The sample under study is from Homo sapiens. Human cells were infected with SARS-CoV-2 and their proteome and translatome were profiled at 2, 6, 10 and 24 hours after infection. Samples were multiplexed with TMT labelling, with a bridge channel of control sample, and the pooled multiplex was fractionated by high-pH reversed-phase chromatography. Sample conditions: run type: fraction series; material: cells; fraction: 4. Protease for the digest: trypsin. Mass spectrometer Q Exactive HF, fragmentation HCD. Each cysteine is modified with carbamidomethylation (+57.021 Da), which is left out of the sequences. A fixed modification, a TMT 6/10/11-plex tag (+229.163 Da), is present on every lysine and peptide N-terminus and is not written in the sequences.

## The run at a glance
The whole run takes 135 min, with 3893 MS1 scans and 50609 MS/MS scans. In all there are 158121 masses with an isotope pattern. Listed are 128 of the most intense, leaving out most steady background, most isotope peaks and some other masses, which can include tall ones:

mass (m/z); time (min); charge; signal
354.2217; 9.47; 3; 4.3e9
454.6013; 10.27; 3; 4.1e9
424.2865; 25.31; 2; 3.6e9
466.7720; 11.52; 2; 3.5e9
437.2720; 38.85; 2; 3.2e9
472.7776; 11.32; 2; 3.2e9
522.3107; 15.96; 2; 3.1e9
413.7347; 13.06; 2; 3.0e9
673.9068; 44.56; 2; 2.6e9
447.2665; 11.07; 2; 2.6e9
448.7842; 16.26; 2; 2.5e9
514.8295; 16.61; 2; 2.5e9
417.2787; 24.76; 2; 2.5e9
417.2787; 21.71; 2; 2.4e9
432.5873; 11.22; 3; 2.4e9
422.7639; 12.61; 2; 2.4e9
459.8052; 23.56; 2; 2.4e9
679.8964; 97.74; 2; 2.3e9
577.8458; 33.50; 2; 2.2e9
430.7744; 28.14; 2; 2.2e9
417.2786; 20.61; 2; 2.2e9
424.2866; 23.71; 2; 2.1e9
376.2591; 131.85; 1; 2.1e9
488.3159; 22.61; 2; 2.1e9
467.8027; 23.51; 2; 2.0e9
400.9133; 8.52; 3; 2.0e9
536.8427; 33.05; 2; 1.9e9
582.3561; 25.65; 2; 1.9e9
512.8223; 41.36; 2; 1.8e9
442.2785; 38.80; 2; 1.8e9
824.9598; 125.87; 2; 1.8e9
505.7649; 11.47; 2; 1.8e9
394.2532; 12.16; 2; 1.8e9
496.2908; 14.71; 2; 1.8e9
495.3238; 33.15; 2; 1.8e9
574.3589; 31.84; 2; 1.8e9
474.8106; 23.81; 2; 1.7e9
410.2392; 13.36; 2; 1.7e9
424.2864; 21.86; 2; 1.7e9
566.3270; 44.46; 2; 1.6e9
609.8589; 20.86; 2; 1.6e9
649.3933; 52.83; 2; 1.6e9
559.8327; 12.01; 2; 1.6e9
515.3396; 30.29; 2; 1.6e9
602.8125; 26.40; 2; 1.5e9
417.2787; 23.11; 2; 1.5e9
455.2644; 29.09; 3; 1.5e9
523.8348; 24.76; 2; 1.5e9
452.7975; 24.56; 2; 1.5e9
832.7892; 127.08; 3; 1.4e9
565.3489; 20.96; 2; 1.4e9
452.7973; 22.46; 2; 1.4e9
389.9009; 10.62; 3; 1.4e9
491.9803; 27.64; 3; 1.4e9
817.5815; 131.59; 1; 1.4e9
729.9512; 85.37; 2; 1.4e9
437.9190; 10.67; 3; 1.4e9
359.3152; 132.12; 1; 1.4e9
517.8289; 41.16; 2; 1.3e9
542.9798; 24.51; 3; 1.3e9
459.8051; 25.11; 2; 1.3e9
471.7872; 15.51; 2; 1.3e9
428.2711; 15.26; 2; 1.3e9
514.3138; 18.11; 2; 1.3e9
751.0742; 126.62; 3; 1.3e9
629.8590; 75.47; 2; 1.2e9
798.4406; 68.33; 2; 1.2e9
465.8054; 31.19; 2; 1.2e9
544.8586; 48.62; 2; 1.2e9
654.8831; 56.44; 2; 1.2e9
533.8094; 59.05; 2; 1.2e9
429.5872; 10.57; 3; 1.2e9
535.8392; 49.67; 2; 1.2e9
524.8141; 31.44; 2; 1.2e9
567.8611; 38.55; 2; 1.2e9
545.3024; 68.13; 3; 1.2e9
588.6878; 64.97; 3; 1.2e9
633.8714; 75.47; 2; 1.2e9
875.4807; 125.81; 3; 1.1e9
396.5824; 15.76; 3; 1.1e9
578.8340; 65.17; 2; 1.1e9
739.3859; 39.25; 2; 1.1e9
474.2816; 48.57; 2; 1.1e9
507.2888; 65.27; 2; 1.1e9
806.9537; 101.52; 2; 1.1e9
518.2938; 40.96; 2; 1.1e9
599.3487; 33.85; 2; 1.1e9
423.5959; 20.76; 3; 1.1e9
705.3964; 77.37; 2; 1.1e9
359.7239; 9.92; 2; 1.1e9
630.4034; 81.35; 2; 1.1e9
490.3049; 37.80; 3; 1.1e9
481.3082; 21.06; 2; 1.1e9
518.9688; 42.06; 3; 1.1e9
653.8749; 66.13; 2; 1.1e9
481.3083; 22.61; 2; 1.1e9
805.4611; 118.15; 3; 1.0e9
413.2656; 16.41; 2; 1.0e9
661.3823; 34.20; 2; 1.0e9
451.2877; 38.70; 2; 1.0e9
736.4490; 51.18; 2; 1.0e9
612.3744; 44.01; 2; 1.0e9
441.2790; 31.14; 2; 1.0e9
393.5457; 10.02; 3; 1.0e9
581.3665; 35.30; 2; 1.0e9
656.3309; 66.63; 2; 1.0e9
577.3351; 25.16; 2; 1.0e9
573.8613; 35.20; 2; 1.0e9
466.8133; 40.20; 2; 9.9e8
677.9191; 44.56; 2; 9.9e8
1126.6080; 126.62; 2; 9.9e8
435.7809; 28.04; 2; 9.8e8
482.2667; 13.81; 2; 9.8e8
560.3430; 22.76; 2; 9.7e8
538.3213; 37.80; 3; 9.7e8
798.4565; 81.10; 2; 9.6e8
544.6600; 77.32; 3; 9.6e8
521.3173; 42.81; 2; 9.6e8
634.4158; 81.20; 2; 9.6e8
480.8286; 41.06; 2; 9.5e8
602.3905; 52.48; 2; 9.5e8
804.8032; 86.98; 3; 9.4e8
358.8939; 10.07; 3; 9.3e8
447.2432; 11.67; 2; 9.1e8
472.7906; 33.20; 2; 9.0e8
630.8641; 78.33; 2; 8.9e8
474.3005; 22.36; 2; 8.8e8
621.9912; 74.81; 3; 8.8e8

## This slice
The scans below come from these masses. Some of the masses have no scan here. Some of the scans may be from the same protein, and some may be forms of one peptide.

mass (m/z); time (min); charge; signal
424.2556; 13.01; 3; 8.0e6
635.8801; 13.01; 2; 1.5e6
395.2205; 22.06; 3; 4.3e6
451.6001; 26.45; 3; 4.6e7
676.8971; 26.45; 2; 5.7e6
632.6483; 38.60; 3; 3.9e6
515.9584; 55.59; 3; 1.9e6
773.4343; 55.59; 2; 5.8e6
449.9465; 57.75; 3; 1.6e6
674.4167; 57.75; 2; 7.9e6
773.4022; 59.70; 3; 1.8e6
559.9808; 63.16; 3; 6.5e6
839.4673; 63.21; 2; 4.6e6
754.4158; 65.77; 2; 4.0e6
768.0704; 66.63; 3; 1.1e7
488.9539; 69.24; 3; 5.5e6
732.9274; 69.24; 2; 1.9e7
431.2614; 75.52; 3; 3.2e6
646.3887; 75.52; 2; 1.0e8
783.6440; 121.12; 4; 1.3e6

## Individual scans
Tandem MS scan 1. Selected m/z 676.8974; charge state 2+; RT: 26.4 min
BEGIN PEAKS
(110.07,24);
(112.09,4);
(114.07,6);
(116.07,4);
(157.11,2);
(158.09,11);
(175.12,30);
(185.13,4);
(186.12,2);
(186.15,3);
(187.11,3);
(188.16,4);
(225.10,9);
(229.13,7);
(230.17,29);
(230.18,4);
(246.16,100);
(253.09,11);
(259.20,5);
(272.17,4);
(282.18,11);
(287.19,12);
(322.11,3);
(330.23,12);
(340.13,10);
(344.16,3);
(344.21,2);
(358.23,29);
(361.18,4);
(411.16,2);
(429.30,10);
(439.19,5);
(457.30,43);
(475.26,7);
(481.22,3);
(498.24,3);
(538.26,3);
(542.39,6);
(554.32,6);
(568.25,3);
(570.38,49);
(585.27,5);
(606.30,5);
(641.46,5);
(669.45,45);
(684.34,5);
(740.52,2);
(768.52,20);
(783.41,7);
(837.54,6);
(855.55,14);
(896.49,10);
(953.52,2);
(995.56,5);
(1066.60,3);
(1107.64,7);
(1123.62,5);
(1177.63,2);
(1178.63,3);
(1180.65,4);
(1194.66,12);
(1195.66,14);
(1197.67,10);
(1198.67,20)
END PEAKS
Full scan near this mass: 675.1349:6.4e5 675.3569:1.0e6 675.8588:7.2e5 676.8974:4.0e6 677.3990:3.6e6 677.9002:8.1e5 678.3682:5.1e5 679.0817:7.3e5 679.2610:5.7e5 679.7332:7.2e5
Sequences that fit:
- GAVIVVSHDAR 99%
Protein: ATP-binding cassette sub-family F member 1 (ABCF1, Q8NE71)
Interpreted peaks: y2 at 246.16, b4 at 570.38, b5 at 669.45, b3 at 457.30, y1 at 175.12, b2 at 358.23, whole tag at 230.17, H immonium at 110.07, b6 at 768.52, b7 at 855.55, a2 at 330.23, b1 at 287.19, y1-NH3 at 158.09, HD internal at 253.09, a3 at 429.30, y8 at 896.49, SHD internal at 340.13, SH internal at 225.10, y2-NH3 at 229.13, y7 at 783.41, b9 at 1107.64, b7-H2O at 837.54, a4 at 542.39, b9^2+ at 554.32, VSHD internal at 439.19, y5 at 585.27, y6 at 684.34, a5 at 641.46, y9 at 995.56, a1 at 259.20, y3 at 361.18, R-NH3 immonium at 112.09, y10 at 1066.60, y4 at 498.24, y4-NH3 at 481.22, VS internal at 187.11, y5-NH3 at 568.25, SHD-H2O internal at 322.11, y3-NH3 at 344.16, a6 at 740.52, y1-H2O at 157.11, SHDA internal at 411.16

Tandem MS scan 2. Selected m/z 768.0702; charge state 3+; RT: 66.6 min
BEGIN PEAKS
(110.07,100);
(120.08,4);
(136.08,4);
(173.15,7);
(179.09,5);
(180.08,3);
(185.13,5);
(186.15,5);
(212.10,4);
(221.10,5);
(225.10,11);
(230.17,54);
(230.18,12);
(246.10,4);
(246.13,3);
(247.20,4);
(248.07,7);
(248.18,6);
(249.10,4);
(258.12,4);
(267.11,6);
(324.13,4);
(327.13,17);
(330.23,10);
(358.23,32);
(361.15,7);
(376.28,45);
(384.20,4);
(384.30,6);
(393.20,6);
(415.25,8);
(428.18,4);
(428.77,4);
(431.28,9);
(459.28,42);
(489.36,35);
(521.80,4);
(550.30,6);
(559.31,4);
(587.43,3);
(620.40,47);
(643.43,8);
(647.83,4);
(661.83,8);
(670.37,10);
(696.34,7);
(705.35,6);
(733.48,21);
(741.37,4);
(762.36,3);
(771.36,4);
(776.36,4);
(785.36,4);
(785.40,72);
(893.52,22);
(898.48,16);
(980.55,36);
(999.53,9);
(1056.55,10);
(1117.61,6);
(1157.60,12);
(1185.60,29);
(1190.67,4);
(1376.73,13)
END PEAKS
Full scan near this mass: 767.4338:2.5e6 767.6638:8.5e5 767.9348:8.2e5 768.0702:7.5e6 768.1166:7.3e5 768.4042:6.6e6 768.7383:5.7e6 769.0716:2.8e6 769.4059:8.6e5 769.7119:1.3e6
Sequences that fit:
- QTPNDLTGEHSCIMLK 99%
Protein: RNA cytidine acetyltransferase (NAT10, Q9H0A0)
Interpreted peaks: H immonium at 110.07, b5 at 785.40, whole tag at 230.17, y3 at 620.40, y1 at 376.28, b2 at 459.28, y6 at 980.55, y2 at 489.36, b1 at 358.23, b9 at 1185.60, y5 at 893.52, y4 at 733.48, PND internal at 327.13, b6 at 898.48, a9 at 1157.60, HS internal at 225.10, a1 at 330.23, b4 at 670.37, b8 at 1056.55, b7 at 999.53, a2 at 431.28, b10^2+ at 661.83, SCI internal at 361.15, SC internal at 248.07, b11-H2O^2+ at 696.34, b11^2+ at 705.35, EH internal at 267.11, y7-H2O^2+ at 550.30, y7 at 1117.61, b12-H2O^2+ at 776.36, PN internal at 212.10, TPND internal at 428.18, EH-H2O internal at 249.10, GEH internal at 324.13, y7^2+ at 559.31, b12^2+ at 785.36

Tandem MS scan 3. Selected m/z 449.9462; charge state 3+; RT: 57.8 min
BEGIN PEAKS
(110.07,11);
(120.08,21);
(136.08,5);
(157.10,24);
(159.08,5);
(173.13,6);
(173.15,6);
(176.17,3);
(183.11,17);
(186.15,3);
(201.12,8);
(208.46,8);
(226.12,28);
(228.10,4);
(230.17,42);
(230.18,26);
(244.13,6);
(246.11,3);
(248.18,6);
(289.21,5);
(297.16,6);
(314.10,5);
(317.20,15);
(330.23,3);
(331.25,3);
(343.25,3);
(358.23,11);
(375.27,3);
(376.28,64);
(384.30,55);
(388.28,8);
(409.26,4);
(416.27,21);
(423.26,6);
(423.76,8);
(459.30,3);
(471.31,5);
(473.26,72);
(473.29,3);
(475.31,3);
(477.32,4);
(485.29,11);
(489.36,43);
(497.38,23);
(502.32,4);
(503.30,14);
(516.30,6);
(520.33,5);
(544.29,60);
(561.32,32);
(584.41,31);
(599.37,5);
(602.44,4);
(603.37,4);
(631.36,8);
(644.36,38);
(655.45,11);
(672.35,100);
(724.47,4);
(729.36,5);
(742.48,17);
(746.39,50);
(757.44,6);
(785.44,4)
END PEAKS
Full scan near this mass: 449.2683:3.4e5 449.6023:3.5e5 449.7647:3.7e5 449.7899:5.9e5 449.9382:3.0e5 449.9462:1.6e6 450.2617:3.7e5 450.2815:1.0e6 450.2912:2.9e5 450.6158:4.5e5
Sequences that fit:
- SVSQDLIK 99%
Protein: LIM and calponin homology domains-containing protein 1 (LIMCH1, Q9UPQ0)
Interpreted peaks: y1 at 376.28, b5 at 746.39, y2 at 489.36, whole tag at 230.17, b2 at 416.27, b1 at 317.20, b3 at 503.30, b3-H2O at 485.29, b4 at 631.36, a2 at 388.28, b5-NH3 at 729.36, a1 at 289.21, y3 at 602.44, a4 at 603.37, a3 at 475.31

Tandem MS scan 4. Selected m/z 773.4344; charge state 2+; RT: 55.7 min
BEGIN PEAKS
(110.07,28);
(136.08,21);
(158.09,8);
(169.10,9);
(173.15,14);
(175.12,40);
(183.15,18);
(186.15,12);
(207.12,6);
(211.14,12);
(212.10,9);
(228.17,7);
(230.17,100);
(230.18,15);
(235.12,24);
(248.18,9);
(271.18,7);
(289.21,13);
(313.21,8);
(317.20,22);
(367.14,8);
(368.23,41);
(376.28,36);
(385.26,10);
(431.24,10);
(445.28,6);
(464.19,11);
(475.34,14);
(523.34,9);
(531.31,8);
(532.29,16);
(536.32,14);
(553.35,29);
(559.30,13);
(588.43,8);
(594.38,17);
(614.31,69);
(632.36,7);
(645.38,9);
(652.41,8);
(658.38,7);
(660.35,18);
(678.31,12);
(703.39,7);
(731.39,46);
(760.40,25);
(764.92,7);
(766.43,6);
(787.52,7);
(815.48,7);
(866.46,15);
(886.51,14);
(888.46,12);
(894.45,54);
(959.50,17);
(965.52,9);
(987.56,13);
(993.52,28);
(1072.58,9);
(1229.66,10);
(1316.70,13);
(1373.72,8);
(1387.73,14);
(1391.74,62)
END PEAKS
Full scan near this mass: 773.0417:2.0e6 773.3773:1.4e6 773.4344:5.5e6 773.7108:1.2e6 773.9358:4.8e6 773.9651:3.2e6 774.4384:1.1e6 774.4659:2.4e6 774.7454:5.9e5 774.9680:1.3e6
Sequences that fit:
- SNQTAYVPAPLR 99%
Protein: LIM and calponin homology domains-containing protein 1 (LIMCH1, Q9UPQ0)
Interpreted peaks: whole tag at 230.17, b6 at 894.45, b5 at 731.39, y3-NH3 at 368.23, y1 at 175.12, y5 at 553.35, b7 at 993.52, b1 at 317.20, Y immonium at 136.08, b4 at 660.35, a6 at 866.46, y5-NH3 at 536.32, y8 at 886.51, a1 at 289.21, y9 at 987.56, b3 at 559.30, y11 at 1229.66, b2 at 431.24, y3 at 385.26, y1-NH3 at 158.09, y6 at 652.41, a3 at 531.31, y2-NH3 at 271.18, a5 at 703.39, y7 at 815.48, a4 at 632.36, prec-NH3^2+ at 764.92
Further peaks fit a co-eluting peptide: M[+15.9949]WDPHNDPNAQGDAFK, 3+, precursor 773.04. Ions: y1 at 376.28, y2 at 523.34, y3 at 594.38, b3 at 678.31, y5 at 766.43, y7 at 965.52

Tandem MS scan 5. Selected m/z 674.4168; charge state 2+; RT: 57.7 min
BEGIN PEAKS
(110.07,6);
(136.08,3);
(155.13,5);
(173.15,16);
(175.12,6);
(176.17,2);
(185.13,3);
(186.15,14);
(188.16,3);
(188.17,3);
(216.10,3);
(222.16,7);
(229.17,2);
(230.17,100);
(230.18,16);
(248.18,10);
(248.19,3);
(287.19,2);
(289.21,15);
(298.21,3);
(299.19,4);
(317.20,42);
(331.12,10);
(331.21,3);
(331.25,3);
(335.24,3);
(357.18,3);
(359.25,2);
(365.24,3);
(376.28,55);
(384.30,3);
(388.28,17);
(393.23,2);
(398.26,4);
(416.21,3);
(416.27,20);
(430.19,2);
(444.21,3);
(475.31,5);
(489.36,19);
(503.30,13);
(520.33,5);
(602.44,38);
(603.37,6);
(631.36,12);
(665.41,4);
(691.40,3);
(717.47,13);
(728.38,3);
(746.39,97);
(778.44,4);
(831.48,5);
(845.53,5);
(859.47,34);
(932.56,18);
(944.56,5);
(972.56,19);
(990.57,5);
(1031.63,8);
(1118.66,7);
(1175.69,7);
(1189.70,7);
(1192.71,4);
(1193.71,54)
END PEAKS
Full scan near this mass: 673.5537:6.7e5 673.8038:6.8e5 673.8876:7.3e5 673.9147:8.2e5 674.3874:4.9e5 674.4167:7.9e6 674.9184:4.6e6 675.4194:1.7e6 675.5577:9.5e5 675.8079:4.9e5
The same neutral mass as scan 3, at another charge and at about the same time. Shared peaks include scan 3's b1, b2, b3, b4, b5, y1, y2 and y3.
Sequences that fit:
- SVSQDLIK 99%
Protein: LIM and calponin homology domains-containing protein 1 (LIMCH1, Q9UPQ0)
Interpreted peaks: whole tag at 230.17, b5 at 746.39, y1 at 376.28, b1 at 317.20, y3 at 602.44, b6 at 859.47, b2 at 416.27, y2 at 489.36, b7 at 972.56, y6 at 932.56, a2 at 388.28, a1 at 289.21, y4 at 717.47, b3 at 503.30, b4 at 631.36, SQD internal at 331.12, y7 at 1031.63, a4 at 603.37, a6 at 831.48, y5 at 845.53, a7 at 944.56, a3 at 475.31, prec-H2O^2+ at 665.41, b2-H2O at 398.26, SQDL internal at 444.21, b5-H2O at 728.38, QDL internal at 357.18, SQ internal at 216.10, y1-NH3 at 359.25, VSQD internal at 430.19

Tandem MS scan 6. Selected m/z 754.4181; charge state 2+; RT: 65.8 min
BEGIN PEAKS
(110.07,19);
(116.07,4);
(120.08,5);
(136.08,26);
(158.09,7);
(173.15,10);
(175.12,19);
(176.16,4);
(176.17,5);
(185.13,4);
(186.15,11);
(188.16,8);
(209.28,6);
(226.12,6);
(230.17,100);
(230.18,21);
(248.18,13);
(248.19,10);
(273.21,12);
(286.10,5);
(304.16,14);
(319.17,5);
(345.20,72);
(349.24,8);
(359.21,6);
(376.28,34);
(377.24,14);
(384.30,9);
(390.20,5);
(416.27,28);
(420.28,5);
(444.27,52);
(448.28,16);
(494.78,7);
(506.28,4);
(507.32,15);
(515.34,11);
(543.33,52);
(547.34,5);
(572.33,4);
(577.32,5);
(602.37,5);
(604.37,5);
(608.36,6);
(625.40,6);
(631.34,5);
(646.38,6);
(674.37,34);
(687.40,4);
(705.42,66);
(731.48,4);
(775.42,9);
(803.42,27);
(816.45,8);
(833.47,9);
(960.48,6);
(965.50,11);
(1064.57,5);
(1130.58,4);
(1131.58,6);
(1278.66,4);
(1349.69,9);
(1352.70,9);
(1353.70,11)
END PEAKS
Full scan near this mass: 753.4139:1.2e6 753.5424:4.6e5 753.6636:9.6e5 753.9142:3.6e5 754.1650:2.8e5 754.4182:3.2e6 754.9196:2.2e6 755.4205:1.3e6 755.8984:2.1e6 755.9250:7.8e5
Sequences that fit:
- DVVMEPTMK 99%
Protein: RNA cytidine acetyltransferase (NAT10, Q9H0A0)
Interpreted peaks: whole tag at 230.17, b1 at 345.20, y4 at 705.42, b3 at 543.33, b2 at 444.27, y1 at 376.28, b4 at 674.37, a2 at 416.27, b5 at 803.42, y2 at 507.32, a3 at 515.34, y6 at 965.50, a5 at 775.42, y5-H2O at 816.45, a4 at 646.38, y3 at 608.36, y7 at 1064.57, y4-H2O at 687.40

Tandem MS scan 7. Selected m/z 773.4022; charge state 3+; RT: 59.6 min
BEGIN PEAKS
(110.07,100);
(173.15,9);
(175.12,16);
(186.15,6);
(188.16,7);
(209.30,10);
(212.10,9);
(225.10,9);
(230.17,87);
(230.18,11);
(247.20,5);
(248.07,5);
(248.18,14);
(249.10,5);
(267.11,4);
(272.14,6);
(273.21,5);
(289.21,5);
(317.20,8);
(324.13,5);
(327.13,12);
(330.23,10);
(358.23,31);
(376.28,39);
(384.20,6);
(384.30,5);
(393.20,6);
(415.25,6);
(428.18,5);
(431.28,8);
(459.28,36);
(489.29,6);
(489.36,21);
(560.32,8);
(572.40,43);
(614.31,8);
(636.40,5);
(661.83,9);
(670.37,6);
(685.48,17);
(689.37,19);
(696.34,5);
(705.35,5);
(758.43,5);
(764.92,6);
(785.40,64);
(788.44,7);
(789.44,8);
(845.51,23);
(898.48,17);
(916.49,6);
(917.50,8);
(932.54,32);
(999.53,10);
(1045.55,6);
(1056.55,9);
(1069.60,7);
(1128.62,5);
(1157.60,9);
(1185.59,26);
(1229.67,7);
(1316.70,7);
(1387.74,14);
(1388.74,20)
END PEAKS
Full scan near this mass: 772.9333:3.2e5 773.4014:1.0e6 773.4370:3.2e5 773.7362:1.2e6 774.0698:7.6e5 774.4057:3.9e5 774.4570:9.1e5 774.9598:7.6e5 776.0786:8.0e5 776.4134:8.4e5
Against scan 2, the neutral mass is about 16.00 Da heavier. Recurring here: that scan's b6, b7, b8, b9, b10^2+, b11^2+, y1 and y2. Moved by the same mass: that scan's y3 to 636.40.
Sequences that fit:
- QTPNDLTGEHSCIM[+15.9949]LK 99%
Protein: RNA cytidine acetyltransferase (NAT10, Q9H0A0)
Interpreted peaks: H immonium at 110.07, whole tag at 230.17, b5 at 785.40, y3-CH4SO at 572.40, y1 at 376.28, b2 at 459.28, y6-CH4SO at 932.54, b1 at 358.23, b9 at 1185.59, y5-CH4SO at 845.51, y2 at 489.36, b6 at 898.48, y4-CH4SO at 685.48, PND internal at 327.13, a1 at 330.23, b7 at 999.53, PN internal at 212.10, HS internal at 225.10, a9 at 1157.60, b8 at 1056.55, b10^2+ at 661.83, a2 at 431.28, y7-CH4SO at 1069.60, b4 at 670.37, b11-H2O^2+ at 696.34, EH-H2O internal at 249.10, SC internal at 248.07, b11^2+ at 705.35, TPND internal at 428.18, y3 at 636.40, GEH internal at 324.13, EH internal at 267.11
Further peaks fit a co-eluting peptide: STAAEVQQVLNR, 2+, precursor 772.93. Ions: y1 at 175.12, b3 at 489.29, b4 at 560.32, b5 at 689.37, b6 at 788.44, b7 at 916.49

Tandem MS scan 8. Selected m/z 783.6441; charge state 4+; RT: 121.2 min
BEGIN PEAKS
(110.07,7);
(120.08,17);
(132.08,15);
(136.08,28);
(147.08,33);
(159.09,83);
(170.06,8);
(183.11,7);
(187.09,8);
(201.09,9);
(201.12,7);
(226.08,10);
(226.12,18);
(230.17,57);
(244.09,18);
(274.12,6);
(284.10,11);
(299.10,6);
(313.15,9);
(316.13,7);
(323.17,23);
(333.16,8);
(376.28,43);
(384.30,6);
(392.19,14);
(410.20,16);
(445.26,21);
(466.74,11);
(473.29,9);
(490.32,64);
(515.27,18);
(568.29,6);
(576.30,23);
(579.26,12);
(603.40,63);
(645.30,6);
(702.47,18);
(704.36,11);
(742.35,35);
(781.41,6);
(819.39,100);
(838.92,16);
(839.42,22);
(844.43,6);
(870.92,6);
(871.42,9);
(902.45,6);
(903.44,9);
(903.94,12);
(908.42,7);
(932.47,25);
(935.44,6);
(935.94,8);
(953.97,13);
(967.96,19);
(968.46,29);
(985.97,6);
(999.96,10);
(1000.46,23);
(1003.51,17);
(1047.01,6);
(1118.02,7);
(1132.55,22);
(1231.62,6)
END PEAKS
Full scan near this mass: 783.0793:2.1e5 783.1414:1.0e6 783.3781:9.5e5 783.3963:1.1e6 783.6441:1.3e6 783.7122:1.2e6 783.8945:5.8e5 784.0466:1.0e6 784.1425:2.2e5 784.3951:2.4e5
Sequences that fit:
- SM[+15.9949]DLSEYIIRGDDEEWNEVLNK with an M+2 precursor 90%
Protein: RNA cytidine acetyltransferase (NAT10, Q9H0A0)
Interpreted peaks: W immonium at 159.09, y2 at 490.32, y3 at 603.40, whole tag at 230.17, y1 at 376.28, Y immonium at 136.08, b15^2+ isotope at 1000.46, b3-CH4SO at 515.27, y4 at 702.47, b3 at 579.26, b15^2+ at 999.96, y2-NH3 at 473.29, b13^2+ isotope at 871.42, b14^2+ isotope at 935.94, b6 at 908.42, b13^2+ at 870.92, b14^2+ at 935.44, b6-CH4SO at 844.43

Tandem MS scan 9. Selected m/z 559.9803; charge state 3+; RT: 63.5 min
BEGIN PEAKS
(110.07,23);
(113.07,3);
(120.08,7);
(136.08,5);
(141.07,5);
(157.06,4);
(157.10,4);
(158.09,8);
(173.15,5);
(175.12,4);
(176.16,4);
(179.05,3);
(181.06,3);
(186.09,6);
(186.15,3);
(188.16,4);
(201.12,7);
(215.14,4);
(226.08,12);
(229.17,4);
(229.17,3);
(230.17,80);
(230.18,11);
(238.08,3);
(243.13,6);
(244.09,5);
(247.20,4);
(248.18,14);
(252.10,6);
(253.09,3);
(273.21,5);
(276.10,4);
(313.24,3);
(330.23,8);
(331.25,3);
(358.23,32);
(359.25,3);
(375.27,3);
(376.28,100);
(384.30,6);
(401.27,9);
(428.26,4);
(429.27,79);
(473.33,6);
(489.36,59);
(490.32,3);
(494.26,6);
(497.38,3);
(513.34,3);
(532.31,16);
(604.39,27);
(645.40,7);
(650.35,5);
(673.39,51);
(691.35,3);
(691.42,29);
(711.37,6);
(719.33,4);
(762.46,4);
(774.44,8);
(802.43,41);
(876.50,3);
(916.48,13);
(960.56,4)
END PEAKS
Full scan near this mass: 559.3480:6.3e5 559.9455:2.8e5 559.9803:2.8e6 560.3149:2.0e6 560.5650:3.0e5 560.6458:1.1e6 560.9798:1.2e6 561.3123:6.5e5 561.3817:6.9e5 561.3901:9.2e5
Sequences that fit:
- QAMLENASDIK 99%
Protein: ATP-binding cassette sub-family F member 1 (ABCF1, Q8NE71)
Interpreted peaks: y1 at 376.28, whole tag at 230.17, b2 at 429.27, y2 at 489.36, b4 at 673.39, b5 at 802.43, b1 at 358.23, y4 at 691.42, y3 at 604.39, a3 at 532.31, b6 at 916.48, EN-H2O internal at 226.08, a2 at 401.27, a1 at 330.23, a5 at 774.44, NA-CO internal at 158.09, a4 at 645.40, LE internal at 243.13, NA internal at 186.09, EN internal at 244.09, y5 at 762.46, LE-CO internal at 215.14, y6 at 876.50, y1-NH3 at 359.25

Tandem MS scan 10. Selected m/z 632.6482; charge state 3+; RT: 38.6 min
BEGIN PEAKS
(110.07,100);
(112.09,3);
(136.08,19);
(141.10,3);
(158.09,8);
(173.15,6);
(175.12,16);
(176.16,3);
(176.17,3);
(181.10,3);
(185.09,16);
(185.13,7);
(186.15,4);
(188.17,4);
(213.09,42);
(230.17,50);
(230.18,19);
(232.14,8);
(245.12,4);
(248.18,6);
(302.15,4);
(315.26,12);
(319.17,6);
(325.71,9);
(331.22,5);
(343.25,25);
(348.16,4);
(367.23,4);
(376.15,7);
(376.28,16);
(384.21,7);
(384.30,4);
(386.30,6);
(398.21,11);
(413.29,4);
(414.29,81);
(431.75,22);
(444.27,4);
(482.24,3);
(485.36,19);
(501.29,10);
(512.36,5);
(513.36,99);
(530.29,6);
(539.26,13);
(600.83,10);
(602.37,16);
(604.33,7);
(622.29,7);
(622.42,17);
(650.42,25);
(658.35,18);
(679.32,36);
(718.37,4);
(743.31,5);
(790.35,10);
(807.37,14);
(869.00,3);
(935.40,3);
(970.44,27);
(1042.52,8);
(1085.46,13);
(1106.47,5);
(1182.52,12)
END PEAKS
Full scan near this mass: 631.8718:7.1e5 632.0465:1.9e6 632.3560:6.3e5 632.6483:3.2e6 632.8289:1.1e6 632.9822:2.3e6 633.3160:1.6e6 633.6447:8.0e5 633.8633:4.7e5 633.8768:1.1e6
Sequences that fit:
- IAVHPDYQGM[+15.9949]GYGSR 99%
Protein: RNA cytidine acetyltransferase (NAT10, Q9H0A0)
Interpreted peaks: H immonium at 110.07, b3 at 513.36, b2 at 414.29, whole tag at 230.17, PD internal at 213.09, y7-CH4SO at 679.32, y9-CH4SO at 970.44, b1 at 343.25, b4 at 650.42, b6^2+ at 431.75, Y immonium at 136.08, a3 at 485.36, a4 at 622.42, y1 at 175.12, PD-CO internal at 185.09, y8-CH4SO at 807.37, y10-CH4SO at 1085.46, y5 at 539.26, a1 at 315.26, y11-CH4SO at 1182.52, b4^2+ at 325.71, y1-NH3 at 158.09, y6-CH4SO at 622.29, PDY internal at 376.15, a2 at 386.30, y3 at 319.17, y7 at 743.31, y3-NH3 at 302.15, y2-NH3 at 245.12, y4 at 482.24, R-NH3 immonium at 112.09

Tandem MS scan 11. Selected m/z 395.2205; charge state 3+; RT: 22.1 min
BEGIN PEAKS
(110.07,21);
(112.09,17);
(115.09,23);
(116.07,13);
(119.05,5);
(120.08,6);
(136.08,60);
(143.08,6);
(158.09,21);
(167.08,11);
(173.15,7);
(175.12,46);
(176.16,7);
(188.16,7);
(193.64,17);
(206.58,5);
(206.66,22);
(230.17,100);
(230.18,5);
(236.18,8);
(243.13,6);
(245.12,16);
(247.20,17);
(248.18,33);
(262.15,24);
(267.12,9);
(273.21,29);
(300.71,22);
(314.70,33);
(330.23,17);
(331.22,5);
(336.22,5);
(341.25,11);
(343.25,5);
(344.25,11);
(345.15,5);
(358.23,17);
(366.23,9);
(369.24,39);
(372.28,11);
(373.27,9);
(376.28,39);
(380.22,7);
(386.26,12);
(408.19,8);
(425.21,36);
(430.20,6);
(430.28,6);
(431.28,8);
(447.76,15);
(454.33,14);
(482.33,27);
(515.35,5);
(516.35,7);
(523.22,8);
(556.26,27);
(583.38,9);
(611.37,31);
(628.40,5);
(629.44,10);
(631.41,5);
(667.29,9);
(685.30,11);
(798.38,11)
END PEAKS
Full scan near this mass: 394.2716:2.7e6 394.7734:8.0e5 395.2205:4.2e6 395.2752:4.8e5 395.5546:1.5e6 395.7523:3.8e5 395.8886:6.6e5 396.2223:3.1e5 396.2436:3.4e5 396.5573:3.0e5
Sequences that fit:
- RLEMYSR 99%
Protein: RNA cytidine acetyltransferase (NAT10, Q9H0A0)
Interpreted peaks: whole tag at 230.17, Y immonium at 136.08, y1 at 175.12, y3 at 425.21, b3^2+ at 314.70, b3-NH3 at 611.37, b2-NH3 at 482.33, y4 at 556.26, y2 at 262.15, y1-NH3 at 158.09, R-NH3 immonium at 112.09, b1^2+ at 193.64, y2-NH3 at 245.12, y5 at 685.30, y6 at 798.38, y5-H2O at 667.29, y3-NH3 at 408.19, b4^2+ at 380.22, b3 at 628.40

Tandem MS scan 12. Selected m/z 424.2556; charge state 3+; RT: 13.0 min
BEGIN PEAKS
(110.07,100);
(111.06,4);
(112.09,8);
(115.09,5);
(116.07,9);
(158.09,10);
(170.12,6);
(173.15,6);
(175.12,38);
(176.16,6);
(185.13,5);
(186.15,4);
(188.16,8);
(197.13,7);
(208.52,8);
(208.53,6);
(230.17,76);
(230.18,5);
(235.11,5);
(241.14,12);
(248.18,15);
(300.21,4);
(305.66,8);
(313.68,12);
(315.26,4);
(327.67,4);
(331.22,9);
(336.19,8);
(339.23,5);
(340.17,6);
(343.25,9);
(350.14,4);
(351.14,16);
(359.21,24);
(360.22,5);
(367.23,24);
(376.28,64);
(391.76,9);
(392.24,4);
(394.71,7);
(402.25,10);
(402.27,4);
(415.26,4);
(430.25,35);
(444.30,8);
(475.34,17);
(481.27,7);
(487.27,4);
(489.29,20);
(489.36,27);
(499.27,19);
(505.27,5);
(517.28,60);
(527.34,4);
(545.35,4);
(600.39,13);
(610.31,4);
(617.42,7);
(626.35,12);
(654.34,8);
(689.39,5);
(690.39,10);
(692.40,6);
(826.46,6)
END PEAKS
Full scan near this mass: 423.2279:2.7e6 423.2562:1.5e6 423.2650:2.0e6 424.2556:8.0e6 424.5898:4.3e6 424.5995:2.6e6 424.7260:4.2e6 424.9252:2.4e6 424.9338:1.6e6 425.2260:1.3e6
Sequences that fit:
- EASHQLK 90%
- HNESVVK 5%
The fragments do not clearly separate these candidates.
Interpreted peaks, taking the likeliest candidate: H immonium at 110.07, whole tag at 230.17, y1 at 376.28, b3 at 517.28, b2 at 430.25, y2 at 489.36, b1 at 359.21, a3 at 489.29, b3-H2O at 499.27, y3-NH3 at 600.39, a4 at 626.35, a2 at 402.25, a1 at 331.22, b4 at 654.34, y3 at 617.42, b4^2+ at 327.67

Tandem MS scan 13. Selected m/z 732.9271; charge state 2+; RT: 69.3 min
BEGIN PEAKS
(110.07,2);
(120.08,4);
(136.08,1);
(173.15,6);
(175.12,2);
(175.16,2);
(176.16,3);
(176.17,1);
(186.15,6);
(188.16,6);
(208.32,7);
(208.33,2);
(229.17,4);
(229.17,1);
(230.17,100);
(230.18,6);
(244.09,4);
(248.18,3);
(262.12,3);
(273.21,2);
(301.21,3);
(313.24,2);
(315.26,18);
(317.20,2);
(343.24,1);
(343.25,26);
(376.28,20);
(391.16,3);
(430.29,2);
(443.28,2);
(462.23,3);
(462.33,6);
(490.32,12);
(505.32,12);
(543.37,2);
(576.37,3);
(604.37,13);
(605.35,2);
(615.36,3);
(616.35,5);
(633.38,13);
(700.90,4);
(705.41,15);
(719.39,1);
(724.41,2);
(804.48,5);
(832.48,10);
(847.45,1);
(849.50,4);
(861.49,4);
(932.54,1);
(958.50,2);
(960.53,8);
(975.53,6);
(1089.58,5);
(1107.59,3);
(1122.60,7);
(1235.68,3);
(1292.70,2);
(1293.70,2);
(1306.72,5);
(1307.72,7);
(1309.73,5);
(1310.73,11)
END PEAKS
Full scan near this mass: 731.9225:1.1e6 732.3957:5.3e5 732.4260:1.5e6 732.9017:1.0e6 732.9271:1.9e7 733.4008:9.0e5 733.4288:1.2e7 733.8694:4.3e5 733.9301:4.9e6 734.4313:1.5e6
Sequences that fit:
- LFNEVQEK 99%
Protein: RNA cytidine acetyltransferase (NAT10, Q9H0A0)
Interpreted peaks: whole tag at 230.17, b1 at 343.25, y1 at 376.28, a1 at 315.26, y3 at 633.38, b3 at 604.37, y2 at 505.32, b2 at 490.32, b5 at 832.48, b6 at 960.53, y7 at 1122.60, y6 at 975.53, a2 at 462.33, a5 at 804.48, y3-NH3 at 616.35, b7 at 1089.58, F immonium at 120.08, y5 at 861.49, NE internal at 244.09, a3 at 576.37, FNE internal at 391.16, FN internal at 262.12, y3-H2O at 615.36, prec-NH3^2+ at 724.41, y6-NH3 at 958.50, a6 at 932.54

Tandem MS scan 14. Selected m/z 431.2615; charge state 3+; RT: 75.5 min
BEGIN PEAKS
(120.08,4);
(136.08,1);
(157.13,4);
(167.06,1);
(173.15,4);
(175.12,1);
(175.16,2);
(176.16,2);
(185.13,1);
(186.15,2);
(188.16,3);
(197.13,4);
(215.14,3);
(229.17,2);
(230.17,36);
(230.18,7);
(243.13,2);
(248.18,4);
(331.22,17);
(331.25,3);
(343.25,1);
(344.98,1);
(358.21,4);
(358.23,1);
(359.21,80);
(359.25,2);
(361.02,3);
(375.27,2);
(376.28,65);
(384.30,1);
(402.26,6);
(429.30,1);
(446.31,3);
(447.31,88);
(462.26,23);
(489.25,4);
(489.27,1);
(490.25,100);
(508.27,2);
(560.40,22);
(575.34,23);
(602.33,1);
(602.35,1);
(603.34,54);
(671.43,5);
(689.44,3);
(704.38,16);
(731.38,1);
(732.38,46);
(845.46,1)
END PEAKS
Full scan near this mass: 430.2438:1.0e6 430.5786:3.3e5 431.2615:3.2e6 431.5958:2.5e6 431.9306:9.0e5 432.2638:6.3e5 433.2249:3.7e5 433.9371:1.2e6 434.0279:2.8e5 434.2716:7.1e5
Sequences that fit:
- EMLELAK 99%
Protein: 26S proteasome non-ATPase regulatory subunit 14 (PSMD14, O00487)
Interpreted peaks: b2 at 490.25, y2 at 447.31, b1 at 359.21, y1 at 376.28, b3 at 603.34, b4 at 732.38, whole tag at 230.17, a3 at 575.34, a2 at 462.26, y3 at 560.40, a1 at 331.22, a4 at 704.38, y4-H2O at 671.43, LA-CO internal at 157.13, LE-CO internal at 215.14, y4 at 689.44, y1-NH3 at 359.25, LE internal at 243.13, b5 at 845.46, LA internal at 185.13, y2-H2O at 429.30

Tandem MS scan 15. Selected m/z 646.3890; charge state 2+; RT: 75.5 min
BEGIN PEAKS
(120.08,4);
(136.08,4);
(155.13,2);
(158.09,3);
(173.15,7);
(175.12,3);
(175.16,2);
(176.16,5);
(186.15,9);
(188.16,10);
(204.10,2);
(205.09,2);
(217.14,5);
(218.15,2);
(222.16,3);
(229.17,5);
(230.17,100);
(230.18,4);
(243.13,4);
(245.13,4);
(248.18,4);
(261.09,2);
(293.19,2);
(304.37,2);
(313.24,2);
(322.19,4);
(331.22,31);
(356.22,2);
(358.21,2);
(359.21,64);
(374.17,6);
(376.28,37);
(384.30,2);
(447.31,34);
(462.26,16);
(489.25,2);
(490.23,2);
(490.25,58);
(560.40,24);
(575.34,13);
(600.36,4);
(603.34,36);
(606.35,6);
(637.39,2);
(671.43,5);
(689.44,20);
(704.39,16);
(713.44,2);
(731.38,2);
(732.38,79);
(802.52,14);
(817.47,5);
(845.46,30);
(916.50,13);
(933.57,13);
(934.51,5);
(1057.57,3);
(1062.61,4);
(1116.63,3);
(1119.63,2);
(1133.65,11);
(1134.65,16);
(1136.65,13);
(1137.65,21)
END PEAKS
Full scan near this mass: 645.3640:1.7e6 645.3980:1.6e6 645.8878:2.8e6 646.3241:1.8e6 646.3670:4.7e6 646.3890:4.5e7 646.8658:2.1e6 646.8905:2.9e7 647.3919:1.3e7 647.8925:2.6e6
The same neutral mass as scan 14, at another charge and at about the same time. The peaks in common include scan 14's b2, b3, b4, b5, y1, y2, y3 and y4.
Sequences that fit:
- EMLELAK 99%
Protein: 26S proteasome non-ATPase regulatory subunit 14 (PSMD14, O00487)
Interpreted peaks: whole tag at 230.17, b4 at 732.38, b1 at 359.21, b2 at 490.25, y1 at 376.28, b3 at 603.34, y2 at 447.31, a1 at 331.22, b5 at 845.46, y3 at 560.40, y4 at 689.44, a2 at 462.26, a4 at 704.39, y5 at 802.52, b6 at 916.50, y6 at 933.57, a3 at 575.34, MLE internal at 374.17, a5 at 817.47, y4-H2O at 671.43, ML-CO internal at 217.14, ML internal at 245.13, LE internal at 243.13, prec-H2O^2+ at 637.39, LEL internal at 356.22

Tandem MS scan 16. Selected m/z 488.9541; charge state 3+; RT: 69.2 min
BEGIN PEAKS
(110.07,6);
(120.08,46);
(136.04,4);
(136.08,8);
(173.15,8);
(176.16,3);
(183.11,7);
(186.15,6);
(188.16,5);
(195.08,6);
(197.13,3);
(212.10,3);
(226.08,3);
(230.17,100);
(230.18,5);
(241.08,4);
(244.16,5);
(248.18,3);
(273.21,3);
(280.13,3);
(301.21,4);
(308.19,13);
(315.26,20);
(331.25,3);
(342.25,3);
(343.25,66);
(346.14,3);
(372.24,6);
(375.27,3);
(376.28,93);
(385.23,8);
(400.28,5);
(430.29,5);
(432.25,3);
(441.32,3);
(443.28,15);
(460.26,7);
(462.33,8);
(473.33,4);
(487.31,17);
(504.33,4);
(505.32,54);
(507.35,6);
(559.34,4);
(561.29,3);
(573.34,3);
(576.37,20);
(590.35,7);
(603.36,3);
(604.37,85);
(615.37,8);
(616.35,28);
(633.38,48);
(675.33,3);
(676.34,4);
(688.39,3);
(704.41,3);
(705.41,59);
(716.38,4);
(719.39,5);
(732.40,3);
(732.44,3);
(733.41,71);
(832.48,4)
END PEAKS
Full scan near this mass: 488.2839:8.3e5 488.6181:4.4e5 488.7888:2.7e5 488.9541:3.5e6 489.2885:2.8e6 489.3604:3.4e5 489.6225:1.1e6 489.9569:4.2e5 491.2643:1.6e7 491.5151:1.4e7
The same neutral mass as scan 13, in a different charge state and at about the same time. Shared peaks include scan 13's b1, b3, b5, y1, y2 and y3.
Sequences that fit:
- LFNEVQEK 99%
Protein: RNA cytidine acetyltransferase (NAT10, Q9H0A0)
Interpreted peaks: whole tag at 230.17, y1 at 376.28, b3 at 604.37, b4 at 733.41, b1 at 343.25, a4 at 705.41, y2 at 505.32, y3 at 633.38, F immonium at 120.08, y3-NH3 at 616.35, a3 at 576.37, a1 at 315.26, y2-H2O at 487.31, y3-H2O^2+ at 308.19, y3-H2O at 615.37, a2 at 462.33, y2-H2O^2+ at 244.16, b4-NH3 at 716.38, b5 at 832.48, y4 at 732.44

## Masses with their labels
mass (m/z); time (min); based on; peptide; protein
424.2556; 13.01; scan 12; EASHQLK; -
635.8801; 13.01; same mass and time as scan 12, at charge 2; EASHQLK; -
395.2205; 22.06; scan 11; RLEMYSR; NAT10
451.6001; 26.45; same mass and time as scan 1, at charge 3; GAVIVVSHDAR; ABCF1
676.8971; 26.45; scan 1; GAVIVVSHDAR; ABCF1
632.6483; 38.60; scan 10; IAVHPDYQGM[+15.9949]GYGSR; NAT10
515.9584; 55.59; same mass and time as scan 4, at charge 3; SNQTAYVPAPLR; LIMCH1
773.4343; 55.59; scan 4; SNQTAYVPAPLR; LIMCH1
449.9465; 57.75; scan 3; SVSQDLIK; LIMCH1
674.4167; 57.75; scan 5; SVSQDLIK; LIMCH1
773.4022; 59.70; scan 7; QTPNDLTGEHSCIM[+15.9949]LK; NAT10
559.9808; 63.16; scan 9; QAMLENASDIK; ABCF1
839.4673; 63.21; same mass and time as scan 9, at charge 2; QAMLENASDIK; ABCF1
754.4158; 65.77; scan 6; DVVMEPTMK; NAT10
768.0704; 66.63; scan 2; QTPNDLTGEHSCIMLK; NAT10
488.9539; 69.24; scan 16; LFNEVQEK; NAT10
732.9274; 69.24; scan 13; LFNEVQEK; NAT10
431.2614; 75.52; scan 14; EMLELAK; PSMD14
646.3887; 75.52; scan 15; EMLELAK; PSMD14
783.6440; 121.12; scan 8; SM[+15.9949]DLSEYIIRGDDEEWNEVLNK with an M+2 precursor; NAT10

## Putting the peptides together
- Scans 1 and 9: 2 peptides of ATP-binding cassette sub-family F member 1 (ABCF1, Q8NE71). These scans cover residues 295-305 and 790-800 of its 845 residues.
- Scans 2, 6, 7, 8, 10, 11, 13 and 16: 6 peptides of RNA cytidine acetyltransferase (NAT10, Q9H0A0). These scans cover residues 629-643, 735-750, 824-830, 905-912, 923-931 and 957-978 of its 1025 residues.
- Scans 3, 4 and 5: 2 peptides of LIM and calponin homology domains-containing protein 1 (LIMCH1, Q9UPQ0). These scans cover residues 274-285 and 377-384 of its 1083 residues.